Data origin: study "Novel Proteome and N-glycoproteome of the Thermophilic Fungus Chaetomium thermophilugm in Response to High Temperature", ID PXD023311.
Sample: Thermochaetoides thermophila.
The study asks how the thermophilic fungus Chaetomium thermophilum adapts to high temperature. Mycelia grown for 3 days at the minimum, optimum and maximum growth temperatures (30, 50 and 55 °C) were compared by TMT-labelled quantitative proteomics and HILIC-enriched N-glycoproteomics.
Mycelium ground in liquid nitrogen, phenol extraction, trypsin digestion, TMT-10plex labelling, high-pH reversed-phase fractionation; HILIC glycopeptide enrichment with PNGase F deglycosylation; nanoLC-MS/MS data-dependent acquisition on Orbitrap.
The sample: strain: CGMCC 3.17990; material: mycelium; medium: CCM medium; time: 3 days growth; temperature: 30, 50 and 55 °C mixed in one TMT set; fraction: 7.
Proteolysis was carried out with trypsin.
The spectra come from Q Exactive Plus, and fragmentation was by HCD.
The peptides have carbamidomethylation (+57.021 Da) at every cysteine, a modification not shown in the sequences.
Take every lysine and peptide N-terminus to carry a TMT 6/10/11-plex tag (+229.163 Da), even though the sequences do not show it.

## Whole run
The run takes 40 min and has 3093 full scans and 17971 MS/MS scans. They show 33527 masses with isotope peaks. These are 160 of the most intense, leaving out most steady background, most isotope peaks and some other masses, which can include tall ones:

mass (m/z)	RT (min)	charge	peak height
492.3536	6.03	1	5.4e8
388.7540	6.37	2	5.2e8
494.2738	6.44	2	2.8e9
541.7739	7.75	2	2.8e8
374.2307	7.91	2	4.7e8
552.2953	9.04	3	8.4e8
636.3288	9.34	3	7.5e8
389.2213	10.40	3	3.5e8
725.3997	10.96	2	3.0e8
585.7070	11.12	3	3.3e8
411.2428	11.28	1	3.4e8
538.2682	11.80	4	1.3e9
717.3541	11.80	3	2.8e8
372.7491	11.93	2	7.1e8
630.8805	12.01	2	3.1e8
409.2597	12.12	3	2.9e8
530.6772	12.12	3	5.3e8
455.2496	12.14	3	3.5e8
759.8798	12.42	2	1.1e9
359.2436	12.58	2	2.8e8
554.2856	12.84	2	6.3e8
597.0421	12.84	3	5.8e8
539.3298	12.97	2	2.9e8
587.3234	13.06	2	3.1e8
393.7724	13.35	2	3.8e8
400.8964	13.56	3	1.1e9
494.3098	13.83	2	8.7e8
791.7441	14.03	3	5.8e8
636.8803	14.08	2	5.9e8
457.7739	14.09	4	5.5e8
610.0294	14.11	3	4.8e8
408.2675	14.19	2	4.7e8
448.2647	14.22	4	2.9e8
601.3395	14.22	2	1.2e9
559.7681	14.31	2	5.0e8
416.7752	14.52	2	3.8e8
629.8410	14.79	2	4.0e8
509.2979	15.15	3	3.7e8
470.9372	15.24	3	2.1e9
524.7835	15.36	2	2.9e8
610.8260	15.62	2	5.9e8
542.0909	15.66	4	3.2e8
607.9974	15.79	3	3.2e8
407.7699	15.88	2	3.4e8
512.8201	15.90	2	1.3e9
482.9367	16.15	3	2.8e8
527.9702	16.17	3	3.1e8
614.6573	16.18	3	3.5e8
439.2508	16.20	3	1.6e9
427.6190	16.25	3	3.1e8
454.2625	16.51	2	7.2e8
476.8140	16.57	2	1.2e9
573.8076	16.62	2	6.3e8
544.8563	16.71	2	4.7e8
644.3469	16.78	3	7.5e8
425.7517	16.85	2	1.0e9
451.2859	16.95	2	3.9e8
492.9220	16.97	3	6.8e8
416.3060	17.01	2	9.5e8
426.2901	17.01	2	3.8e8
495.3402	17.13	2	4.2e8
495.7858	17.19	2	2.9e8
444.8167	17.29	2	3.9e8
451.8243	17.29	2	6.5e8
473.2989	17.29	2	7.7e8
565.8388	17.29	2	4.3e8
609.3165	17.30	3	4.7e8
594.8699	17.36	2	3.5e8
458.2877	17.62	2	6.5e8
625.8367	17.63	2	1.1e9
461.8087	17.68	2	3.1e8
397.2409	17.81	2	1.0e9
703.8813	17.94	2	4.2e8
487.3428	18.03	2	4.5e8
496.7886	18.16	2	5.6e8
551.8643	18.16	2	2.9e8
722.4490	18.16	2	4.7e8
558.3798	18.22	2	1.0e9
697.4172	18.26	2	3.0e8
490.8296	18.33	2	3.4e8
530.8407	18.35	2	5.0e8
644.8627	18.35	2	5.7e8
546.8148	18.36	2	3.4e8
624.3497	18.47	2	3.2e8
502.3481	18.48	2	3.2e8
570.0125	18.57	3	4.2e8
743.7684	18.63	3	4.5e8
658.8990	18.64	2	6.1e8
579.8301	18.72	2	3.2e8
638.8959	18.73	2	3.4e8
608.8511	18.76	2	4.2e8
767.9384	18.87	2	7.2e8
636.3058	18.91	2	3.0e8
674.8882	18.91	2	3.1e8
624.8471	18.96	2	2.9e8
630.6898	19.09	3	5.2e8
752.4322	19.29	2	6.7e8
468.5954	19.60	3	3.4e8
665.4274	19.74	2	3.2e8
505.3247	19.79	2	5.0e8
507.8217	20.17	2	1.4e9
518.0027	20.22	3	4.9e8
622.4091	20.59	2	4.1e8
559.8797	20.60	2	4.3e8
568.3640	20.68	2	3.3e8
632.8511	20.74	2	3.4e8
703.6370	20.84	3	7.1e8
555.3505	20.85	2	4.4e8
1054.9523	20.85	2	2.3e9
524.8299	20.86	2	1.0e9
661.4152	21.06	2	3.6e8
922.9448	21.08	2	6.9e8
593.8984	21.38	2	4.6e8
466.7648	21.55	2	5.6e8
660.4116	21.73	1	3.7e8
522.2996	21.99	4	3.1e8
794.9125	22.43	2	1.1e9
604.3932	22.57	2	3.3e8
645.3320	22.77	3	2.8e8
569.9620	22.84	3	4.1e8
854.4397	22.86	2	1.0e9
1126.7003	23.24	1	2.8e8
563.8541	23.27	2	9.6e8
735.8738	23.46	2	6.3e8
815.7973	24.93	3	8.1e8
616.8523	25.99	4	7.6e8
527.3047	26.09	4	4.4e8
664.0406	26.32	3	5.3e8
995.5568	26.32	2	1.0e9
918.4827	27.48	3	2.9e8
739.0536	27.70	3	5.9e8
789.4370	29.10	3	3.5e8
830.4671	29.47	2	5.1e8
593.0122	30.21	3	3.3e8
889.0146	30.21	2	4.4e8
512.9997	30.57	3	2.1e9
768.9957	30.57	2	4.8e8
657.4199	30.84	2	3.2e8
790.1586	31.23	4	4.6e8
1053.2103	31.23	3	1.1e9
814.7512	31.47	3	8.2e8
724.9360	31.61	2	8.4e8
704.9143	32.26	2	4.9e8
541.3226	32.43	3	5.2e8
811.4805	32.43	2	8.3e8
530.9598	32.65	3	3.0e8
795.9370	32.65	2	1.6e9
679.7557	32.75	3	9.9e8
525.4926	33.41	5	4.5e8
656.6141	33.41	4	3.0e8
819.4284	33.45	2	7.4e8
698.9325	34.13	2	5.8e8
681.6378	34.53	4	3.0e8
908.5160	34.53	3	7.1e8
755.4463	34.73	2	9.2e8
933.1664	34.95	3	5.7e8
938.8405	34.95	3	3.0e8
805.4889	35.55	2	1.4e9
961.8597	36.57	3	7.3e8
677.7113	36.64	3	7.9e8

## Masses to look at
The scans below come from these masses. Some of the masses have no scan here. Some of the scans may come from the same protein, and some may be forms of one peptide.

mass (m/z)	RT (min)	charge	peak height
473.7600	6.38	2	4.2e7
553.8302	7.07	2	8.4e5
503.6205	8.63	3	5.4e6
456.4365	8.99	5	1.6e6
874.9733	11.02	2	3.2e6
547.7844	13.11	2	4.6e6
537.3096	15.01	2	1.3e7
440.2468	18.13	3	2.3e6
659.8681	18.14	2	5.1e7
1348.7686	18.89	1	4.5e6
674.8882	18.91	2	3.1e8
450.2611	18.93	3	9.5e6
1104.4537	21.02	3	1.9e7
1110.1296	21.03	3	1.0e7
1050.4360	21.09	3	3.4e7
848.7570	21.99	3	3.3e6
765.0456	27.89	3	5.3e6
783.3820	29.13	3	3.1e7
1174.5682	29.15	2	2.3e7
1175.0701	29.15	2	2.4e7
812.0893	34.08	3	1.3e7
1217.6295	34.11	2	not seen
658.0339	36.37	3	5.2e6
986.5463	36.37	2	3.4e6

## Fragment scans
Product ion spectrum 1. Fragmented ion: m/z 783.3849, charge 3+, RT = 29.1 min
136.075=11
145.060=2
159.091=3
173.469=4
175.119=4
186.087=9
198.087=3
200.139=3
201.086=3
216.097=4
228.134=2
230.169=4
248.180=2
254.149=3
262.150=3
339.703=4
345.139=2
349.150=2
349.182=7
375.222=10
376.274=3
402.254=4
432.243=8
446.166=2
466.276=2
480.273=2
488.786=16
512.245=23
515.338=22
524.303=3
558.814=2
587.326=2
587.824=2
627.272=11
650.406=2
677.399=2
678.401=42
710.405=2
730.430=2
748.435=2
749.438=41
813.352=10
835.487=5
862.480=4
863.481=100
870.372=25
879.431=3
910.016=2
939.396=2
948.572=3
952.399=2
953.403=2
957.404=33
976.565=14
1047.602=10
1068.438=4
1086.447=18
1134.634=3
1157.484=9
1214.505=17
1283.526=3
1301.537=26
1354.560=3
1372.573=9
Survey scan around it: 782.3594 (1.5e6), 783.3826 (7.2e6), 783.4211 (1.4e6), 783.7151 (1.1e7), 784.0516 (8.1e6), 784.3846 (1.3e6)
Fragment assignments:
| m/z | ion |
|---|---|
| 175.119 | y1 |
| 262.150 | y2 |
| 349.182 | y3 |
| 512.245 | y4 |
| 627.272 | y5 |
| 813.352 | y6 |
| 870.372 | y7 |
| 957.404 | y8 |
| 1086.447 | y9 |
| 1157.484 | y10 |
| 1214.505 | y11 |
| 1301.537 | y12 |
| 1372.573 | y13 |
| 402.254 | b2 |
| 515.338 | b3 |
| 678.401 | b4 |
| 749.438 | b5 |
| 863.481 | b6 |
| 976.565 | b7 |
| 1047.602 | b8 |
| 1134.634 | b9 |
| 939.396 | y8-H2O |
| 1068.438 | y9-H2O |
| 1283.526 | y12-H2O |
| 1354.560 | y13-H2O |
| 650.406 | a4 |
| 835.487 | a6 |
| 948.572 | a7 |
| 145.060 | int(SG) |
| 186.087 | int(AN) |
| 198.087 | int(ASG-H2O) |
| 200.139 | int(NL-CO) |
| 201.086 | int(AE) |
| 216.097 | int(ASG) |
| 228.134 | int(NL) |
| 345.139 | int(SGAE) |
| 349.150 | int(YAN) |
| 446.166 | int(SGWD) |
| 136.075 | Imm-Y |
| 159.091 | Imm-W |
| 230.169 | tag ion |
Hits: {"ATLYANLASGAESGWDYSSR": "99%"}
Source protein: Trehalase (CTHT_0056580, G0SCB0, Chaetomium thermophilum)

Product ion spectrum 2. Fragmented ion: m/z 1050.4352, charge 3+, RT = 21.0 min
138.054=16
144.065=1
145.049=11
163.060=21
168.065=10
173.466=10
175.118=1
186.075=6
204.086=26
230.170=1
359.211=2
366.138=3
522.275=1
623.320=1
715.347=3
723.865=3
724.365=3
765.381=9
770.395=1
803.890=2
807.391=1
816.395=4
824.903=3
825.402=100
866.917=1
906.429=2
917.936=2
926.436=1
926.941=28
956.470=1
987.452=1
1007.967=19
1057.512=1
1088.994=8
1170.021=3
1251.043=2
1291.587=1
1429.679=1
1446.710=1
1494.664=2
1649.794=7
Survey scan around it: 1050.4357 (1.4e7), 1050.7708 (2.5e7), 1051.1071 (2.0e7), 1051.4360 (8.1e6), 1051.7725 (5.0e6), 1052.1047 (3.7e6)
Fragment assignments:
| m/z | ion |
|---|---|
| 175.118 | y1 |
| 359.211 | b1 |
| 522.275 | b2 |
| 623.320 | b3 |
| 770.395 | b4 |
| 956.470 | b5 |
| 1057.512 | b6 |
| 138.054 | HexNAc fragment |
| 144.065 | HexNAc fragment |
| 168.065 | HexNAc-2H2O |
| 186.075 | HexNAc-H2O |
| 204.086 | HexNAc |
| 366.138 | HexHexNAc |
| 723.865 | Y0++ |
| 825.402 | Y1++ |
| 926.941 | Y2++ |
| 1007.967 | Y3++ |
| 1088.994 | Y4++ |
| 1170.021 | Y5++ |
| 1446.710 | Y0 |
| 1649.794 | Y1 |
| 230.170 | tag ion |
| 724.365 | Y0++ isotope |
Hits: {"EYTFWTTN(+1702.58)R": "90%"}
Source protein: Trehalase (CTHT_0056580, G0SCB0, Chaetomium thermophilum)

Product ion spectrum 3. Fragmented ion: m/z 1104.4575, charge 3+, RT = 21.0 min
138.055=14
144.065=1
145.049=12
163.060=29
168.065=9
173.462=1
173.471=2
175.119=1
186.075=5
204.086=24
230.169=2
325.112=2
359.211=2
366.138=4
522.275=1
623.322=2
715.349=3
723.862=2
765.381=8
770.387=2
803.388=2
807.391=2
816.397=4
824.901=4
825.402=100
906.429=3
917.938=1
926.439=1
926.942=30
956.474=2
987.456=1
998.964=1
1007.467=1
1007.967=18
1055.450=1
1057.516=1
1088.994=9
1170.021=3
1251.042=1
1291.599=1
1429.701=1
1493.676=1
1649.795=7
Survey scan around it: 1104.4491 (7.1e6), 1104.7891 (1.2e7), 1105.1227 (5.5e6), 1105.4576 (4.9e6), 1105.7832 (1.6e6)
Fragment assignments:
| m/z | ion |
|---|---|
| 175.119 | y1 |
| 359.211 | b1 |
| 522.275 | b2 |
| 623.322 | b3 |
| 770.387 | b4 |
| 956.474 | b5 |
| 1057.516 | b6 |
| 138.055 | HexNAc fragment |
| 144.065 | HexNAc fragment |
| 168.065 | HexNAc-2H2O |
| 186.075 | HexNAc-H2O |
| 204.086 | HexNAc |
| 366.138 | HexHexNAc |
| 723.862 | Y0++ |
| 825.402 | Y1++ |
| 926.942 | Y2++ |
| 1007.967 | Y3++ |
| 1088.994 | Y4++ |
| 1170.021 | Y5++ |
| 1649.795 | Y1 |
| 230.169 | tag ion |
Hits: {"EYTFWTTN(+1864.63)R": "90%"}
Source protein: Trehalase (CTHT_0056580, G0SCB0, Chaetomium thermophilum)

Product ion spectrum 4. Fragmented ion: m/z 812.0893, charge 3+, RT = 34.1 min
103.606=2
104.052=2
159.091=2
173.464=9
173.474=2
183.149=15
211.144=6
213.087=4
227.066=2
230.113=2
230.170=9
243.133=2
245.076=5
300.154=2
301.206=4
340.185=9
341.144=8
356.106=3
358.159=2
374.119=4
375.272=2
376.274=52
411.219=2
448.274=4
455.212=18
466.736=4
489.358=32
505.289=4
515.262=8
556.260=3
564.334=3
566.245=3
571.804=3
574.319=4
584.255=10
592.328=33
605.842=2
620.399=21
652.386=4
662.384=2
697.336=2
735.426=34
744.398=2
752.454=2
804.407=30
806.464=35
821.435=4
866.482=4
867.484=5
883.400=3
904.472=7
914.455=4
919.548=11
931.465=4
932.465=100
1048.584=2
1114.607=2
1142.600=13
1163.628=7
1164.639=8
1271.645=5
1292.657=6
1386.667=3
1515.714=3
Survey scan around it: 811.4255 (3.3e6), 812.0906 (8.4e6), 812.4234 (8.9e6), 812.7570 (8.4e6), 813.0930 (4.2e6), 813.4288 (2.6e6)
Fragment assignments:
| m/z | ion |
|---|---|
| 376.274 | y1 |
| 489.358 | y2 |
| 620.399 | y3 |
| 735.426 | y4 |
| 806.464 | y5 |
| 919.548 | y6 |
| 1048.584 | y7 |
| 1292.657 | y9 |
| 301.206 | b1 |
| 448.274 | b2 |
| 592.328 | b4 |
| 804.407 | b6 |
| 932.465 | b7 |
| 1142.600 | b9 |
| 1271.645 | b10 |
| 1386.667 | b11 |
| 1515.714 | b12 |
| 574.319 | b4-H2O |
| 914.455 | b7-H2O |
| 564.334 | a4 |
| 904.472 | a7 |
| 1114.607 | a9 |
| 183.149 | int(PI-CO) |
| 211.144 | int(PI) |
| 213.087 | int(PD) |
| 227.066 | int(ED-H2O) |
| 243.133 | int(IE) |
| 245.076 | int(ED) |
| 300.154 | int(LAD) |
| 340.185 | int(PIE) |
| 341.144 | int(PDQ) |
| 356.106 | int(EDE-H2O) |
| 358.159 | int(IED) |
| 374.119 | int(EDE) |
| 455.212 | int(PIED) |
| 584.255 | int(PIEDE) |
| 697.336 | int(PIEDEL) |
| 104.052 | Imm-M |
| 230.170 | tag ion |
Hits: {"AFGSPDQPIEDELADMIK": "99%"}
Source protein: COP9 signalosome complex subunit 1 (CTHT_0024380, G0S5D1, Chaetomium thermophilum)

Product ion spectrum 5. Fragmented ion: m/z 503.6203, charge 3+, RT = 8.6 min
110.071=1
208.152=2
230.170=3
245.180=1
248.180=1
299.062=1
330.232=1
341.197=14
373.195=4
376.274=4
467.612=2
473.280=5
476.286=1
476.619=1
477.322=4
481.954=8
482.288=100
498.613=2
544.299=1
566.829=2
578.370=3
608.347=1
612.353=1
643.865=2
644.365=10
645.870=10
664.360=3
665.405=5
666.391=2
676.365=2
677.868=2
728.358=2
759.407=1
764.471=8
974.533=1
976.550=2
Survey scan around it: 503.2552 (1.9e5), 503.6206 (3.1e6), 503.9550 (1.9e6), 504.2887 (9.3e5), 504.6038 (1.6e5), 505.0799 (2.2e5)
Fragment assignments:
| m/z | ion |
|---|---|
| 376.274 | y1 |
| 477.322 | y2 |
| 578.370 | y3 |
| 665.405 | y4 |
| 764.471 | y5 |
| 976.550 | y7 |
| 566.829 | y8++ |
| 373.195 | b4++ |
| 612.353 | b3-H2O |
| 728.358 | b4-NH3 |
| 482.288 | prec-CH4SO+++ |
| 230.170 | tag ion |
Hits: {"M(+15.99)RPDVSTTK": "99%"}
Source protein: COP9 signalosome complex subunit 1 (CTHT_0024380, G0S5D1, Chaetomium thermophilum)

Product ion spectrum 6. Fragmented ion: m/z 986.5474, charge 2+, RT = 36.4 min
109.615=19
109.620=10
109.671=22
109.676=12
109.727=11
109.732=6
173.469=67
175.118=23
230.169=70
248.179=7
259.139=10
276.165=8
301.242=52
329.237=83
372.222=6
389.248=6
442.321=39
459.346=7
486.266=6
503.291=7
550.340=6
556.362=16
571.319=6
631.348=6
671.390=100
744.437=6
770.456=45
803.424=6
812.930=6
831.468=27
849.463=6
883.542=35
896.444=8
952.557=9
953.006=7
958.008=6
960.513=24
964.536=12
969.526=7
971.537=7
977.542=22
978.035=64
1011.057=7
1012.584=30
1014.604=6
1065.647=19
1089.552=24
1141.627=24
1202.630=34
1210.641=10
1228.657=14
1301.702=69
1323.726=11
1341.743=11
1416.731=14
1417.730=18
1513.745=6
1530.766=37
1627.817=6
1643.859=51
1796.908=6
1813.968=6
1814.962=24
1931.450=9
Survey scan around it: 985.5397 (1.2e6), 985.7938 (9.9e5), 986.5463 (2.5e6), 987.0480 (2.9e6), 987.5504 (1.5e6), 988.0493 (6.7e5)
Fragment assignments:
| m/z | ion |
|---|---|
| 175.118 | y1 |
| 276.165 | y2 |
| 389.248 | y3 |
| 503.291 | y4 |
| 631.348 | y5 |
| 744.437 | y6 |
| 831.468 | y7 |
| 960.513 | y8 |
| 1089.552 | y9 |
| 1202.630 | y10 |
| 1301.702 | y11 |
| 1416.731 | y12 |
| 1530.766 | y13 |
| 1643.859 | y14 |
| 329.237 | b1 |
| 442.321 | b2 |
| 556.362 | b3 |
| 671.390 | b4 |
| 770.456 | b5 |
| 883.542 | b6 |
| 1012.584 | b7 |
| 1141.627 | b8 |
| 1228.657 | b9 |
| 1341.743 | b10 |
| 259.139 | y2-NH3 |
| 372.222 | y3-NH3 |
| 486.266 | y4-NH3 |
| 1513.745 | y13-NH3 |
| 1210.641 | b9-H2O |
| 1323.726 | b10-H2O |
| 301.242 | a1 |
| 977.542 | prec-H2O++ |
| 978.035 | prec-NH3++ |
| 230.169 | tag ion |
| 1417.730 | y12 isotope |
Hits: {"VLNDVIEESIQNLTR": "99%"}
Source protein: DUF1640 domain-containing protein (CTHT_0072940, G0SHP9, Chaetomium thermophilum)

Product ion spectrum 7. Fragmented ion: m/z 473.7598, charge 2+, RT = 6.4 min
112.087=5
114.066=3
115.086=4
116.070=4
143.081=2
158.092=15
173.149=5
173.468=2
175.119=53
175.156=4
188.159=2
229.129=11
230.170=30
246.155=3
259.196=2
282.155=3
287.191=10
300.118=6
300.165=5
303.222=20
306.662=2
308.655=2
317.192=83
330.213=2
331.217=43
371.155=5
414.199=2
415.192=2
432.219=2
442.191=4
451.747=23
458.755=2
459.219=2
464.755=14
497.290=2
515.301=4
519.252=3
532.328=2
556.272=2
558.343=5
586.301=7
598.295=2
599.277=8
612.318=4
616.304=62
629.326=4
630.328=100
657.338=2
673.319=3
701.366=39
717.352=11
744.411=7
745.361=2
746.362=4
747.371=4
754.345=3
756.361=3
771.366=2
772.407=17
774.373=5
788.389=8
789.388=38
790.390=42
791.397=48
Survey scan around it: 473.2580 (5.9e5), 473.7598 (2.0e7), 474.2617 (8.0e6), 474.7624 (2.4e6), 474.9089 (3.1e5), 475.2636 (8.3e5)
Fragment assignments:
| m/z | ion |
|---|---|
| 175.119 | y1 |
| 246.155 | y2 |
| 317.192 | y3 |
| 432.219 | y4 |
| 519.252 | y5 |
| 616.304 | y6 |
| 308.655 | y6++ |
| 331.217 | b1 |
| 515.301 | b3 |
| 630.328 | b4 |
| 701.366 | b5 |
| 772.407 | b6 |
| 158.092 | y1-NH3 |
| 229.129 | y2-NH3 |
| 300.165 | y3-NH3 |
| 415.192 | y4-NH3 |
| 598.295 | y6-H2O |
| 599.277 | y6-NH3 |
| 497.290 | b3-H2O |
| 612.318 | b4-H2O |
| 303.222 | a1 |
| 744.411 | a6 |
| 464.755 | prec-H2O++ |
| 115.086 | int(AA-CO) |
| 143.081 | int(AA) |
| 300.118 | int(PSD) |
| 371.155 | int(PSDA) |
| 442.191 | int(PSDAA) |
| 112.087 | Imm-R-NH3 |
| 230.170 | tag ion |
Hits: {"TPSDAAR": "99%"}
Source protein: Trehalase (CTHT_0056580, G0SCB0, Chaetomium thermophilum)

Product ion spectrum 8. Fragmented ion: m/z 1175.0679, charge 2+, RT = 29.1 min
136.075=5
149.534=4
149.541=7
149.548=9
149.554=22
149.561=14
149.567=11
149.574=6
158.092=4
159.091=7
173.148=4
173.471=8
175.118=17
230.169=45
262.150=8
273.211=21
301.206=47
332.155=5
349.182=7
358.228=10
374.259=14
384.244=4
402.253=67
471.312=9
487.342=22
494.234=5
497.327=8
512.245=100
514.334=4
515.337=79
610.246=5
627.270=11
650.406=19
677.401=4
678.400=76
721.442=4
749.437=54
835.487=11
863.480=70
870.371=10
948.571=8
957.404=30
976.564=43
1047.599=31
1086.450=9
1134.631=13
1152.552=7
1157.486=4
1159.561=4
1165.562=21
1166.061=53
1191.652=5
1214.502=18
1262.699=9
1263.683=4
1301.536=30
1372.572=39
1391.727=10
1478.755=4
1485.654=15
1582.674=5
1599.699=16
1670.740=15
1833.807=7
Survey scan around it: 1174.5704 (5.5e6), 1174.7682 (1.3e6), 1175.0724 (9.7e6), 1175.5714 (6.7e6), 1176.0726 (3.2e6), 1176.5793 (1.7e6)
Fragment assignments:
| m/z | ion |
|---|---|
| 175.118 | y1 |
| 262.150 | y2 |
| 349.182 | y3 |
| 512.245 | y4 |
| 627.270 | y5 |
| 870.371 | y7 |
| 957.404 | y8 |
| 1086.450 | y9 |
| 1157.486 | y10 |
| 1214.502 | y11 |
| 1301.536 | y12 |
| 1372.572 | y13 |
| 1485.654 | y14 |
| 1599.699 | y15 |
| 1670.740 | y16 |
| 1833.807 | y17 |
| 301.206 | b1 |
| 402.253 | b2 |
| 515.337 | b3 |
| 678.400 | b4 |
| 749.437 | b5 |
| 863.480 | b6 |
| 976.564 | b7 |
| 1047.599 | b8 |
| 1134.631 | b9 |
| 1191.652 | b10 |
| 1262.699 | b11 |
| 1391.727 | b12 |
| 1478.755 | b13 |
| 158.092 | y1-NH3 |
| 332.155 | y3-NH3 |
| 494.234 | y4-H2O |
| 610.246 | y5-NH3 |
| 1582.674 | y15-NH3 |
| 384.244 | b2-H2O |
| 497.327 | b3-H2O |
| 273.211 | a1 |
| 374.259 | a2 |
| 487.342 | a3 |
| 650.406 | a4 |
| 721.442 | a5 |
| 835.487 | a6 |
| 948.571 | a7 |
| 1165.562 | prec-H2O++ |
| 1166.061 | prec-NH3++ |
| 136.075 | Imm-Y |
| 159.091 | Imm-W |
| 230.169 | tag ion |
Hits: {"ATLYANLASGAESGWDYSSR picked at isotope +1": "99%"}
Source protein: Trehalase (CTHT_0056580, G0SCB0, Chaetomium thermophilum)

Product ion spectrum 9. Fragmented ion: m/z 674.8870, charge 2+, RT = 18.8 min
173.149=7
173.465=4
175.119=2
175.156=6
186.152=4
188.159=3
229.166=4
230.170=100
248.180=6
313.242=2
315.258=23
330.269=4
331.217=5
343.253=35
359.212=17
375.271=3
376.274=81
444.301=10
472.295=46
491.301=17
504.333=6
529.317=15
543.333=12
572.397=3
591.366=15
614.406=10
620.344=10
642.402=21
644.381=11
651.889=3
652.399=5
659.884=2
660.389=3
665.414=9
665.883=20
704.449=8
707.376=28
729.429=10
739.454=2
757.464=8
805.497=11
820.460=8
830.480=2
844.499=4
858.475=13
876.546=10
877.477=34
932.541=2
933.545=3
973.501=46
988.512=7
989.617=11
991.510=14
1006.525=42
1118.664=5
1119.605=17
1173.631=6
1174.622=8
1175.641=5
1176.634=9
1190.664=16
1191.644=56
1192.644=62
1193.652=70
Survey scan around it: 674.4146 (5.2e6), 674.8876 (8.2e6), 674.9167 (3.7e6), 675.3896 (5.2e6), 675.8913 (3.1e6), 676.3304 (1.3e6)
Fragment assignments:
| m/z | ion |
|---|---|
| 376.274 | y1 |
| 491.301 | y2 |
| 620.344 | y3 |
| 707.376 | y4 |
| 820.460 | y5 |
| 877.477 | y6 |
| 1006.525 | y7 |
| 343.253 | b1 |
| 472.295 | b2 |
| 529.317 | b3 |
| 642.402 | b4 |
| 729.429 | b5 |
| 858.475 | b6 |
| 973.501 | b7 |
| 988.512 | y7-H2O |
| 315.258 | a1 |
| 444.301 | a2 |
| 614.406 | a4 |
| 830.480 | a6 |
| 665.883 | prec-H2O++ |
| 230.170 | tag ion |
Hits: {"IEGLSEDK": "99%"}
Source protein: Trehalase (CTHT_0056580, G0SCB0, Chaetomium thermophilum)

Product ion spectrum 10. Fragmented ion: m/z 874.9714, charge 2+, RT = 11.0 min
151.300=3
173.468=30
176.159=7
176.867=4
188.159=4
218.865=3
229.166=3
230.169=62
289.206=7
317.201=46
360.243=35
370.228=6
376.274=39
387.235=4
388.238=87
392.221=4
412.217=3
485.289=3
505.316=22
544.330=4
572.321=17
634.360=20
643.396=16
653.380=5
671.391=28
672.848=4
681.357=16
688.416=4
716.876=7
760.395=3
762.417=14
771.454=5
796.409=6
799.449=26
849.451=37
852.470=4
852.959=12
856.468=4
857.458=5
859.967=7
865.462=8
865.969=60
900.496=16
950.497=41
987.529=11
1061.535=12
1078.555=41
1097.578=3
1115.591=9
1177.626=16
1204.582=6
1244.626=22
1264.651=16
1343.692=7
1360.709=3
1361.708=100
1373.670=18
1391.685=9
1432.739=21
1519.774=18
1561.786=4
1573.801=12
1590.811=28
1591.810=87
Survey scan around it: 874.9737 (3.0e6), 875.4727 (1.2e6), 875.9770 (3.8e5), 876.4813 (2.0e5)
Fragment assignments:
| m/z | ion |
|---|---|
| 376.274 | y1 |
| 505.316 | y2 |
| 634.360 | y3 |
| 762.417 | y4 |
| 849.451 | y5 |
| 950.497 | y6 |
| 1078.555 | y7 |
| 1177.626 | y8 |
| 1264.651 | y9 |
| 1361.708 | y10 |
| 681.357 | y10++ |
| 1432.739 | y11 |
| 716.876 | y11++ |
| 317.201 | b1 |
| 388.238 | b2 |
| 485.289 | b3 |
| 572.321 | b4 |
| 671.391 | b5 |
| 799.449 | b6 |
| 900.496 | b7 |
| 987.529 | b8 |
| 1115.591 | b9 |
| 1244.626 | b10 |
| 1373.670 | b11 |
| 1061.535 | y7-NH3 |
| 1343.692 | y10-H2O |
| 672.848 | y10-NH3++ |
| 370.228 | b2-H2O |
| 653.380 | b5-H2O |
| 1097.578 | b9-H2O |
| 289.206 | a1 |
| 360.243 | a2 |
| 544.330 | a4 |
| 643.396 | a5 |
| 771.454 | a6 |
| 865.969 | prec-H2O++ |
| 412.217 | int(PSVQ) |
| 230.169 | tag ion |
Hits: {"SAPSVQTSQEEK": "99%"}
Source protein: Serine-threonine rich protein (CTHT_0037230, G0S7W5, Chaetomium thermophilum)

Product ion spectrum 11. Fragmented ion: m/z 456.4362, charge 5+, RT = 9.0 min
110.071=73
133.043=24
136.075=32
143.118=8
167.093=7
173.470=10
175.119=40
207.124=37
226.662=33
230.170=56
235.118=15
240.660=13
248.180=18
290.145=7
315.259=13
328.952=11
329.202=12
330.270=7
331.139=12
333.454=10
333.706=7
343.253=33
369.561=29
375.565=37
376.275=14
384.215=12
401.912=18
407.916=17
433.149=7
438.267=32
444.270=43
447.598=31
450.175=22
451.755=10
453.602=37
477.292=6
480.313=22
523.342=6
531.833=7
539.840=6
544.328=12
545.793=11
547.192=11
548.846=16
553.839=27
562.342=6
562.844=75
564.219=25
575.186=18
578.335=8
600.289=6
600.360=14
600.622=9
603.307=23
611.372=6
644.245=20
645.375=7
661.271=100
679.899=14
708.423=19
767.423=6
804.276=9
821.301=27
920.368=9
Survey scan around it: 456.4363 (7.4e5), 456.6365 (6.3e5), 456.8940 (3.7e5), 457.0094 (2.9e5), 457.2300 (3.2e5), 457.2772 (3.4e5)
Fragment assignments:
| m/z | ion |
|---|---|
| 175.119 | y1 |
| 290.145 | y2 |
| 450.175 | y3 |
| 564.219 | y4 |
| 661.271 | y5 |
| 331.139 | y5++ |
| 821.301 | y6 |
| 920.368 | y7 |
| 600.289 | y13+++ |
| 343.253 | b1 |
| 480.313 | b2 |
| 240.660 | b2++ |
| 767.423 | b5 |
| 384.215 | b5++ |
| 562.844 | b6++ |
| 375.565 | b6+++ |
| 611.372 | b7++ |
| 407.916 | b7+++ |
| 679.899 | b8++ |
| 453.602 | b8+++ |
| 433.149 | y3-NH3 |
| 547.192 | y4-NH3 |
| 644.245 | y5-NH3 |
| 804.276 | y6-NH3 |
| 553.839 | b6-H2O++ |
| 315.259 | a1 |
| 207.124 | int(PH-CO) |
| 235.118 | int(PH) |
| 544.328 | int(GEK) |
| 645.375 | int(TGEK) |
| 110.071 | Imm-H |
| 133.043 | Imm-C(cam) |
| 230.170 | tag ion |
| 600.622 | y13+++ isotope |
Hits: {"LHTGEKPHVCPNCDR": "99%"}
Source protein: C2H2-type domain-containing protein (CTHT_0009320, G0S0A4, Chaetomium thermophilum)

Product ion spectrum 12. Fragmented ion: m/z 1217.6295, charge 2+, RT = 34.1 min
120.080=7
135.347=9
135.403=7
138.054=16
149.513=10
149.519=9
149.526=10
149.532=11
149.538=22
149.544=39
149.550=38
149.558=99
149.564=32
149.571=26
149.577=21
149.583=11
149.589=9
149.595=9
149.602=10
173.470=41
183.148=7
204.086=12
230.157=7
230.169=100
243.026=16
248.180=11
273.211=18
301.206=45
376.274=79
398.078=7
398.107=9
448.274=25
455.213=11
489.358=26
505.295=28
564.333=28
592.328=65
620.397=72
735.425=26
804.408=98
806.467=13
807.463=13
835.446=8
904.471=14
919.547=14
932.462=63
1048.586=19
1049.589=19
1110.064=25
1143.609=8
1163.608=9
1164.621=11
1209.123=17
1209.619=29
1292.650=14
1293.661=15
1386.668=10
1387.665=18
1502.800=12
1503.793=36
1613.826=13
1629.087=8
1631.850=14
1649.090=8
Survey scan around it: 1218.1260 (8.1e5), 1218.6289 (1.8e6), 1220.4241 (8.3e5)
Same neutral mass as scan 4, at another charge and at about the same time. Shared peaks include that scan's y1, y2, y3, y4, y5, y6, y7 and y9.
Fragment assignments:
| m/z | ion |
|---|---|
| 376.274 | y1 |
| 489.358 | y2 |
| 620.397 | y3 |
| 735.425 | y4 |
| 806.467 | y5 |
| 919.547 | y6 |
| 1048.586 | y7 |
| 1163.608 | y8 |
| 1292.650 | y9 |
| 1502.800 | y11 |
| 301.206 | b1 |
| 448.274 | b2 |
| 505.295 | b3 |
| 592.328 | b4 |
| 804.408 | b6 |
| 932.462 | b7 |
| 1386.668 | b11 |
| 1613.826 | y12-NH3 |
| 273.211 | a1 |
| 564.333 | a4 |
| 904.471 | a7 |
| 1209.123 | prec-NH3++ |
| 455.213 | int(PIED) |
| 120.080 | Imm-F |
| 230.169 | tag ion |
| 1049.589 | y7 isotope |
| 1164.621 | y8 isotope |
| 1209.619 | prec-NH3++ isotope |
| 1293.661 | y9 isotope |
Hits: {"AFGSPDQPIEDELADMIK": "99%"}
Source protein: COP9 signalosome complex subunit 1 (CTHT_0024380, G0S5D1, Chaetomium thermophilum)

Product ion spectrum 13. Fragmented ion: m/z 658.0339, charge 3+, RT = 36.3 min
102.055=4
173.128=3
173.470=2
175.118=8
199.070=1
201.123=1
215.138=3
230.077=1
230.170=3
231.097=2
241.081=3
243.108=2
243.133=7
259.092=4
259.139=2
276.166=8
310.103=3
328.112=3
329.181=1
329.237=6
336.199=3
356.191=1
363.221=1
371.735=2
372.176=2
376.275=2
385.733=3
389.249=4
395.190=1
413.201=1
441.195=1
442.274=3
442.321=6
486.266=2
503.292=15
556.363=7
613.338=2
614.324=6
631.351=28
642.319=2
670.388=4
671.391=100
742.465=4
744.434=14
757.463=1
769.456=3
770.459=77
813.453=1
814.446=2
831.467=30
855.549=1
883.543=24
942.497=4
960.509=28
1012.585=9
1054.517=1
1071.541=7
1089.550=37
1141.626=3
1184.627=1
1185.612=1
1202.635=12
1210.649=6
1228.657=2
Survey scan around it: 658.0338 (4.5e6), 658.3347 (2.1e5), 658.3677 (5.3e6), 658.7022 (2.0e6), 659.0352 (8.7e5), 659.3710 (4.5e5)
Same neutral mass as scan 6, in a different charge state and at about the same time. Shared peaks include that scan's y3, y4, y5, y6, y7, y8, y9 and y10.
Fragment assignments:
| m/z | ion |
|---|---|
| 175.118 | y1 |
| 276.166 | y2 |
| 389.249 | y3 |
| 503.292 | y4 |
| 631.351 | y5 |
| 744.434 | y6 |
| 831.467 | y7 |
| 960.509 | y8 |
| 1089.550 | y9 |
| 1202.635 | y10 |
| 329.237 | b1 |
| 442.321 | b2 |
| 556.363 | b3 |
| 671.391 | b4 |
| 770.459 | b5 |
| 883.543 | b6 |
| 1012.585 | b7 |
| 1141.626 | b8 |
| 1228.657 | b9 |
| 259.139 | y2-NH3 |
| 486.266 | y4-NH3 |
| 613.338 | y5-H2O |
| 614.324 | y5-NH3 |
| 813.453 | y7-H2O |
| 814.446 | y7-NH3 |
| 942.497 | y8-H2O |
| 1071.541 | y9-H2O |
| 1184.627 | y10-H2O |
| 1185.612 | y10-NH3 |
| 1210.649 | b9-H2O |
| 742.465 | a5 |
| 855.549 | a6 |
| 173.128 | int(SI-CO) |
| 201.123 | int(SI) |
| 215.138 | int(LT) |
| 230.077 | int(ND) |
| 231.097 | int(EE-CO) |
| 241.081 | int(EE-H2O) |
| 243.108 | int(QN) |
| 243.133 | int(IE) |
| 259.092 | int(EE) |
| 329.181 | int(SIQ) |
| 356.191 | int(IQN) |
| 372.176 | int(IEE) |
| 102.055 | Imm-E |
| 230.170 | tag ion |
Hits: {"VLNDVIEESIQNLTR": "99%"}
Source protein: DUF1640 domain-containing protein (CTHT_0072940, G0SHP9, Chaetomium thermophilum)

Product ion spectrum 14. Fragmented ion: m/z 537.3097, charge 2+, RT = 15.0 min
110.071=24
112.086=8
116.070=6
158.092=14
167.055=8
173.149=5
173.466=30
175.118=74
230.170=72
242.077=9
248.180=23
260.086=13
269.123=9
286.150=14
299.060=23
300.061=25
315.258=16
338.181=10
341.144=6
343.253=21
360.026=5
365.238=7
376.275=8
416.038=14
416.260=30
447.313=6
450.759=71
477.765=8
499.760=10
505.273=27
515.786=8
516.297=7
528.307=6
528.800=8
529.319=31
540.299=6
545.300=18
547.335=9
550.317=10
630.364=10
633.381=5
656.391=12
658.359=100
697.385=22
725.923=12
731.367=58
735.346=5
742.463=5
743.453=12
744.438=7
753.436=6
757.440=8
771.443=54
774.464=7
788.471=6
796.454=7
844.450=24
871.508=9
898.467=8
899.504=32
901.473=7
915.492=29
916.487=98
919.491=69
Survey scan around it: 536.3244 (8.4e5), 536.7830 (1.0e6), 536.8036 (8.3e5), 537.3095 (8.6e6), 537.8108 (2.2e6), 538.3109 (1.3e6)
Fragment assignments:
| m/z | ion |
|---|---|
| 175.118 | y1 |
| 416.260 | y3 |
| 545.300 | y4 |
| 731.367 | y6 |
| 343.253 | b1 |
| 529.319 | b3 |
| 658.359 | b4 |
| 771.443 | b5 |
| 899.504 | b6 |
| 158.092 | y1-NH3 |
| 286.150 | y2-NH3 |
| 753.436 | b5-H2O |
| 315.258 | a1 |
| 630.364 | a4 |
| 743.453 | a5 |
| 871.508 | a6 |
| 528.307 | prec-H2O++ |
| 528.800 | prec-NH3++ |
| 112.086 | Imm-R-NH3 |
| 230.170 | tag ion |
Hits: {"IGEELQR": "95%"}
Source protein: ARID domain-containing protein (CTHT_0020070, G0S385, Chaetomium thermophilum)

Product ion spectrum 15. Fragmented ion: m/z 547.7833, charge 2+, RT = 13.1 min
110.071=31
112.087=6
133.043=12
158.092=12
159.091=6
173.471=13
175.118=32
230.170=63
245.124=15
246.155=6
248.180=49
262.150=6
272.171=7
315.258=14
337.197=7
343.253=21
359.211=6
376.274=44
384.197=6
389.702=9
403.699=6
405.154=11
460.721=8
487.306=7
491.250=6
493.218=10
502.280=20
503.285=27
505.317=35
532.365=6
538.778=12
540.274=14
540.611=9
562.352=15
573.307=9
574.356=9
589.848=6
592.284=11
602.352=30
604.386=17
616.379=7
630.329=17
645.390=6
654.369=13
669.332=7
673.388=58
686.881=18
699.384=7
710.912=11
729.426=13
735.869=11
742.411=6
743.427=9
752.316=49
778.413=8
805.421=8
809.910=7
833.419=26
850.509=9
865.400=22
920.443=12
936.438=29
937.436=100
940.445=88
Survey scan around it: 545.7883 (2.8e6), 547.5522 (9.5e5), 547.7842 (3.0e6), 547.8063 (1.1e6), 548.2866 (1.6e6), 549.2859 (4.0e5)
Fragment assignments:
| m/z | ion |
|---|---|
| 175.118 | y1 |
| 262.150 | y2 |
| 493.218 | y4 |
| 592.284 | y5 |
| 752.316 | y6 |
| 343.253 | b1 |
| 503.285 | b2 |
| 602.352 | b3 |
| 673.388 | b4 |
| 833.419 | b5 |
| 920.443 | b6 |
| 158.092 | y1-NH3 |
| 245.124 | y2-NH3 |
| 405.154 | y3-NH3 |
| 315.258 | a1 |
| 574.356 | a3 |
| 645.390 | a4 |
| 805.421 | a5 |
| 538.778 | prec-H2O++ |
| 112.087 | Imm-R-NH3 |
| 133.043 | Imm-C(cam) |
| 230.170 | tag ion |
Hits: {"LCVACSR": "99%"}
Source protein: RHO1 GDP-GTP exchange protein 1-like protein (CTHT_0008080, G0RZY6, Chaetomium thermophilum)

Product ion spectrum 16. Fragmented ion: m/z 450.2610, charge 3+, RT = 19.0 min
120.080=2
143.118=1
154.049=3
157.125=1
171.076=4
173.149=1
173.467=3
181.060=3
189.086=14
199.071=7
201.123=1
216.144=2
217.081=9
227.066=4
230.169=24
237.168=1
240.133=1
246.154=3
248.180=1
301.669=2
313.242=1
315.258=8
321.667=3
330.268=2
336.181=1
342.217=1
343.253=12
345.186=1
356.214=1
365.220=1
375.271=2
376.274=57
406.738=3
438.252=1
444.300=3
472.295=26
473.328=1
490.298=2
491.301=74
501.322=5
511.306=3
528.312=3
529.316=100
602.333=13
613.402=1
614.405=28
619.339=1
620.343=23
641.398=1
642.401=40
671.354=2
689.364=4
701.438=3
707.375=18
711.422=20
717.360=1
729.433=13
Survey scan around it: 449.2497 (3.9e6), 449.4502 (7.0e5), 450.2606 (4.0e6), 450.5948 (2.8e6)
The same neutral mass as scan 9, in a different charge state and at about the same time. Recurring here: scan 9's b2, b3, b4, b5, y1, y2, y3 and y4.
Fragment assignments:
| m/z | ion |
|---|---|
| 376.274 | y1 |
| 491.301 | y2 |
| 246.154 | y2++ |
| 620.343 | y3 |
| 707.375 | y4 |
| 336.181 | y7+++ |
| 343.253 | b1 |
| 472.295 | b2 |
| 529.316 | b3 |
| 642.401 | b4 |
| 729.433 | b5 |
| 602.333 | y3-H2O |
| 301.669 | y3-H2O++ |
| 689.364 | y4-H2O |
| 345.186 | y4-H2O++ |
| 511.306 | b3-H2O |
| 711.422 | b5-H2O |
| 315.258 | a1 |
| 444.300 | a2 |
| 501.322 | a3 |
| 614.405 | a4 |
| 701.438 | a5 |
| 189.086 | int(SE-CO) |
| 199.071 | int(SE-H2O) |
| 201.123 | int(LS) |
| 217.081 | int(SE) |
| 230.169 | tag ion |
Hits: {"IEGLSEDK": "99%"}
Source protein: Trehalase (CTHT_0056580, G0SCB0, Chaetomium thermophilum)

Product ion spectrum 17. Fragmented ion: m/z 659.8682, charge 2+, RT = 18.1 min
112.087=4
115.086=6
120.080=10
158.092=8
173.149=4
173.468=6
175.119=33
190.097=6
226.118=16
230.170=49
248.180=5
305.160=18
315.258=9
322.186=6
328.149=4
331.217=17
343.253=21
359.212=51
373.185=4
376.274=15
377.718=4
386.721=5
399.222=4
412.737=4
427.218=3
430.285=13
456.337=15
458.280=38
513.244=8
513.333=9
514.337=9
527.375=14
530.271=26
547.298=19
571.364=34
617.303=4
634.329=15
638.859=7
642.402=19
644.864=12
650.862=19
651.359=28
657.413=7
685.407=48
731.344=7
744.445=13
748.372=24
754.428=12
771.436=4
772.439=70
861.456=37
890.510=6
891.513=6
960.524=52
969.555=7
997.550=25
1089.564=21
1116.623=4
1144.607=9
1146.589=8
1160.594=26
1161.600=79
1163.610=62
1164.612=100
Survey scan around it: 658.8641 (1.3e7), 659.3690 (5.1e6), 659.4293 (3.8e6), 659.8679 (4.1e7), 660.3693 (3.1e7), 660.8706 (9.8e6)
Fragment assignments:
| m/z | ion |
|---|---|
| 175.119 | y1 |
| 322.186 | y2 |
| 547.298 | y4 |
| 634.329 | y5 |
| 748.372 | y6 |
| 861.456 | y7 |
| 960.524 | y8 |
| 359.212 | b1 |
| 458.280 | b2 |
| 571.364 | b3 |
| 685.407 | b4 |
| 772.439 | b5 |
| 997.550 | b7 |
| 158.092 | y1-NH3 |
| 305.160 | y2-NH3 |
| 530.271 | y4-NH3 |
| 617.303 | y5-NH3 |
| 731.344 | y6-NH3 |
| 754.428 | b5-H2O |
| 331.217 | a1 |
| 430.285 | a2 |
| 657.413 | a4 |
| 744.445 | a5 |
| 969.555 | a7 |
| 650.862 | prec-H2O++ |
| 651.359 | prec-NH3++ |
| 226.118 | int(PQ) |
| 373.185 | int(PQF) |
| 112.087 | Imm-R-NH3 |
| 120.080 | Imm-F |
| 230.170 | tag ion |
Hits: {"EVLNSPQFR": "99%"}
Source protein: Ubiquitin-like protein (CTHT_0058630, G0SCW7, Chaetomium thermophilum)

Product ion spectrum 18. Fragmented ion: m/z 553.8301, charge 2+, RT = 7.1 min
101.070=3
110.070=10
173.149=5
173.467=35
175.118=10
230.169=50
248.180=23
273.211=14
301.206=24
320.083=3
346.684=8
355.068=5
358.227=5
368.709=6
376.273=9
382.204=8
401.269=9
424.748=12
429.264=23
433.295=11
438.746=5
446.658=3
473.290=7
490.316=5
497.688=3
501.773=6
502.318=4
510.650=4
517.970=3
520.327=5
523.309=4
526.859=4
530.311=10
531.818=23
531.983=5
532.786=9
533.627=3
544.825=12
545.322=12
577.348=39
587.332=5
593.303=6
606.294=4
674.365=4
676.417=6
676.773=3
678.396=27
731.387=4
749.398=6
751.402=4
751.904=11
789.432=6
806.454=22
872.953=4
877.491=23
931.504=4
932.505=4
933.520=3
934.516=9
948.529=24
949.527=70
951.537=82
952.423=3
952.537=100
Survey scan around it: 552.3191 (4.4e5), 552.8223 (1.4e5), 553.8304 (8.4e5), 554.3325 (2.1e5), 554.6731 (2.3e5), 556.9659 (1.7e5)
Fragment assignments:
| m/z | ion |
|---|---|
| 376.273 | y1 |
| 433.295 | y2 |
| 520.327 | y3 |
| 577.348 | y4 |
| 358.227 | b1 |
| 530.311 | b3 |
| 587.332 | b4 |
| 674.365 | b5 |
| 731.387 | b6 |
| 502.318 | a3 |
| 544.825 | prec-H2O++ |
| 545.322 | prec-NH3++ |
| 101.070 | Imm-Q |
| 230.169 | tag ion |
Hits: {"QTAGSGK": "55%", "QATGSGK": "35%"}
These differ by one swap of neighbours.
Source protein: PPM-type phosphatase domain-containing protein (CTHT_0020390, G0S3B2, Chaetomium thermophilum), if the peptide is right

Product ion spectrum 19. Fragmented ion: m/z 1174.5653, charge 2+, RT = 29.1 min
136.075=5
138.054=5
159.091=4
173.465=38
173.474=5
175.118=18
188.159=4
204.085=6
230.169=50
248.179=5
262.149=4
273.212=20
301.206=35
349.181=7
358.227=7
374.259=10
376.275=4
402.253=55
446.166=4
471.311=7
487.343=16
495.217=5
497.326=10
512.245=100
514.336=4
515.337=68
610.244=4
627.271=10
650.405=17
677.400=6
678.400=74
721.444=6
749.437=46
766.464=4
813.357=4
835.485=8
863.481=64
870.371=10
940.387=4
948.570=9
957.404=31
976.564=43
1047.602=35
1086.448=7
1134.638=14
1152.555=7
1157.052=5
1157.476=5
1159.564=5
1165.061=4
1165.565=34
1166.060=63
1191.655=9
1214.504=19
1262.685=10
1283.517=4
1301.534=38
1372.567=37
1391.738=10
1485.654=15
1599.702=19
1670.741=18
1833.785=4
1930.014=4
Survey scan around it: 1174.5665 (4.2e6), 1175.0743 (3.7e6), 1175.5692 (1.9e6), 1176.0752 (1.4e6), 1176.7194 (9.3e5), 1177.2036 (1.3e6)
Same neutral mass as scan 1, in a different charge state and at about the same time. The peaks in common include scan 1's y6, y7, y8, y9, y10, y11, y12 and y13.
Fragment assignments:
| m/z | ion |
|---|---|
| 175.118 | y1 |
| 262.149 | y2 |
| 349.181 | y3 |
| 512.245 | y4 |
| 627.271 | y5 |
| 813.357 | y6 |
| 870.371 | y7 |
| 957.404 | y8 |
| 1086.448 | y9 |
| 1157.476 | y10 |
| 1214.504 | y11 |
| 1301.534 | y12 |
| 1372.567 | y13 |
| 1485.654 | y14 |
| 1599.702 | y15 |
| 1670.741 | y16 |
| 1833.785 | y17 |
| 301.206 | b1 |
| 402.253 | b2 |
| 515.337 | b3 |
| 678.400 | b4 |
| 749.437 | b5 |
| 863.481 | b6 |
| 976.564 | b7 |
| 1047.602 | b8 |
| 1134.638 | b9 |
| 1191.655 | b10 |
| 1262.685 | b11 |
| 1391.738 | b12 |
| 495.217 | y4-NH3 |
| 610.244 | y5-NH3 |
| 1283.517 | y12-H2O |
| 497.326 | b3-H2O |
| 273.212 | a1 |
| 374.259 | a2 |
| 487.343 | a3 |
| 650.405 | a4 |
| 721.444 | a5 |
| 835.485 | a6 |
| 948.570 | a7 |
| 1165.565 | prec-H2O++ |
| 1166.060 | prec-NH3++ |
| 446.166 | int(SGWD) |
| 136.075 | Imm-Y |
| 159.091 | Imm-W |
| 230.169 | tag ion |
Hits: {"ATLYANLASGAESGWDYSSR": "99%"}
Source protein: Trehalase (CTHT_0056580, G0SCB0, Chaetomium thermophilum)

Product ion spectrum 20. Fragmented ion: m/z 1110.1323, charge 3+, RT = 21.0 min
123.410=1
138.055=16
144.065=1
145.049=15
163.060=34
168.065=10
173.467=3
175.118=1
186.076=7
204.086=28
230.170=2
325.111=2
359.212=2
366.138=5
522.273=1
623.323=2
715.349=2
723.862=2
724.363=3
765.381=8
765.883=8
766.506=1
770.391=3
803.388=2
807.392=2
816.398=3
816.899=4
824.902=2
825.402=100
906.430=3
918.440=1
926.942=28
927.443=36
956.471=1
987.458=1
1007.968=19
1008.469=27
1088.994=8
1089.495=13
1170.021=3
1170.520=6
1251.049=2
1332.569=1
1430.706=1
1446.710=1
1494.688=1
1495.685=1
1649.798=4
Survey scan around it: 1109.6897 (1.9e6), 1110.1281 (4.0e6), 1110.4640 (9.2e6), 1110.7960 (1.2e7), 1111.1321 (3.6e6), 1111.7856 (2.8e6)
Fragment assignments:
| m/z | ion |
|---|---|
| 175.118 | y1 |
| 359.212 | b1 |
| 522.273 | b2 |
| 623.323 | b3 |
| 770.391 | b4 |
| 956.471 | b5 |
| 138.055 | HexNAc fragment |
| 144.065 | HexNAc fragment |
| 168.065 | HexNAc-2H2O |
| 186.076 | HexNAc-H2O |
| 204.086 | HexNAc |
| 366.138 | HexHexNAc |
| 723.862 | Y0++ |
| 825.402 | Y1++ |
| 926.942 | Y2++ |
| 1007.968 | Y3++ |
| 1088.994 | Y4++ |
| 1170.021 | Y5++ |
| 1446.710 | Y0 |
| 1649.798 | Y1 |
| 230.170 | tag ion |
| 724.363 | Y0++ isotope |
| 927.443 | Y2++ isotope |
| 1008.469 | Y3++ isotope |
| 1089.495 | Y4++ isotope |
| 1170.520 | Y5++ isotope |
Hits: {"EYTFWTTNR plus an N-glycan near 1882 Da; its composition is open": "90%"}
Source protein: Trehalase (CTHT_0056580, G0SCB0, Chaetomium thermophilum)

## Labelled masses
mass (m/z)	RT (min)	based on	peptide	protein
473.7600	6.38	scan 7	TPSDAAR	Trehalase (G0SCB0)
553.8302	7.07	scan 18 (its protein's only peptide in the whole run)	QTAGSGK (uncertain)	PPM-type phosphatase domain-containing protein (G0S3B2), if the peptide is right (rests on one peptide)
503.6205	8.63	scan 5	M(+15.99)RPDVSTTK	COP9 signalosome complex subunit 1 (G0S5D1)
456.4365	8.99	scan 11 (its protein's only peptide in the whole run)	LHTGEKPHVCPNCDR	C2H2-type domain-containing protein (G0S0A4) (rests on one peptide)
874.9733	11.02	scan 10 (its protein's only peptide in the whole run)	SAPSVQTSQEEK	Serine-threonine rich protein (G0S7W5) (rests on one peptide)
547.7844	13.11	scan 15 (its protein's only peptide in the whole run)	LCVACSR	RHO1 GDP-GTP exchange protein 1-like protein (G0RZY6) (rests on one peptide)
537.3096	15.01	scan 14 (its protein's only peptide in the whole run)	IGEELQR	ARID domain-containing protein (G0S385) (rests on one peptide)
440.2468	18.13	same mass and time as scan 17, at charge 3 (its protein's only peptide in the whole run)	EVLNSPQFR	Ubiquitin-like protein (G0SCW7) (rests on one peptide)
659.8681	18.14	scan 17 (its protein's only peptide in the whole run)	EVLNSPQFR	Ubiquitin-like protein (G0SCW7) (rests on one peptide)
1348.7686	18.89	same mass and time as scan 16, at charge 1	IEGLSEDK	Trehalase (G0SCB0)
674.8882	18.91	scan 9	IEGLSEDK	Trehalase (G0SCB0)
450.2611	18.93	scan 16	IEGLSEDK	Trehalase (G0SCB0)
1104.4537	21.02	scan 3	EYTFWTTN(+1864.63)R	Trehalase (G0SCB0)
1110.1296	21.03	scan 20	EYTFWTTNR carrying about 1882 Da of N-glycan of unsettled composition	Trehalase (G0SCB0)
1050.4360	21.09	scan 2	EYTFWTTN(+1702.58)R	Trehalase (G0SCB0)
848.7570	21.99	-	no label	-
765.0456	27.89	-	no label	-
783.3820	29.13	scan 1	ATLYANLASGAESGWDYSSR	Trehalase (G0SCB0)
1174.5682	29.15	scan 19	ATLYANLASGAESGWDYSSR	Trehalase (G0SCB0)
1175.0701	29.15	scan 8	ATLYANLASGAESGWDYSSR picked at isotope +1	Trehalase (G0SCB0)
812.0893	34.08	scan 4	AFGSPDQPIEDELADMIK	COP9 signalosome complex subunit 1 (G0S5D1)
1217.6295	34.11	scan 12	AFGSPDQPIEDELADMIK	COP9 signalosome complex subunit 1 (G0S5D1)
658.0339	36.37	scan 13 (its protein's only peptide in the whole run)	VLNDVIEESIQNLTR	DUF1640 domain-containing protein (G0SHP9) (rests on one peptide)
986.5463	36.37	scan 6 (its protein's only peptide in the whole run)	VLNDVIEESIQNLTR	DUF1640 domain-containing protein (G0SHP9) (rests on one peptide)

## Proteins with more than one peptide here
- Scans 1, 2, 3, 7, 8, 9, 16, 19 and 20: 4 peptides of Trehalase (CTHT_0056580, G0SCB0, Chaetomium thermophilum). These scans cover residues 259-267, 328-347, 351-357 and 583-590 of its 709 residues.
- Scans 4, 5 and 12: 2 peptides of COP9 signalosome complex subunit 1 (CTHT_0024380, G0S5D1, Chaetomium thermophilum). These scans cover residues 156-164 and 355-372 of its 458 residues.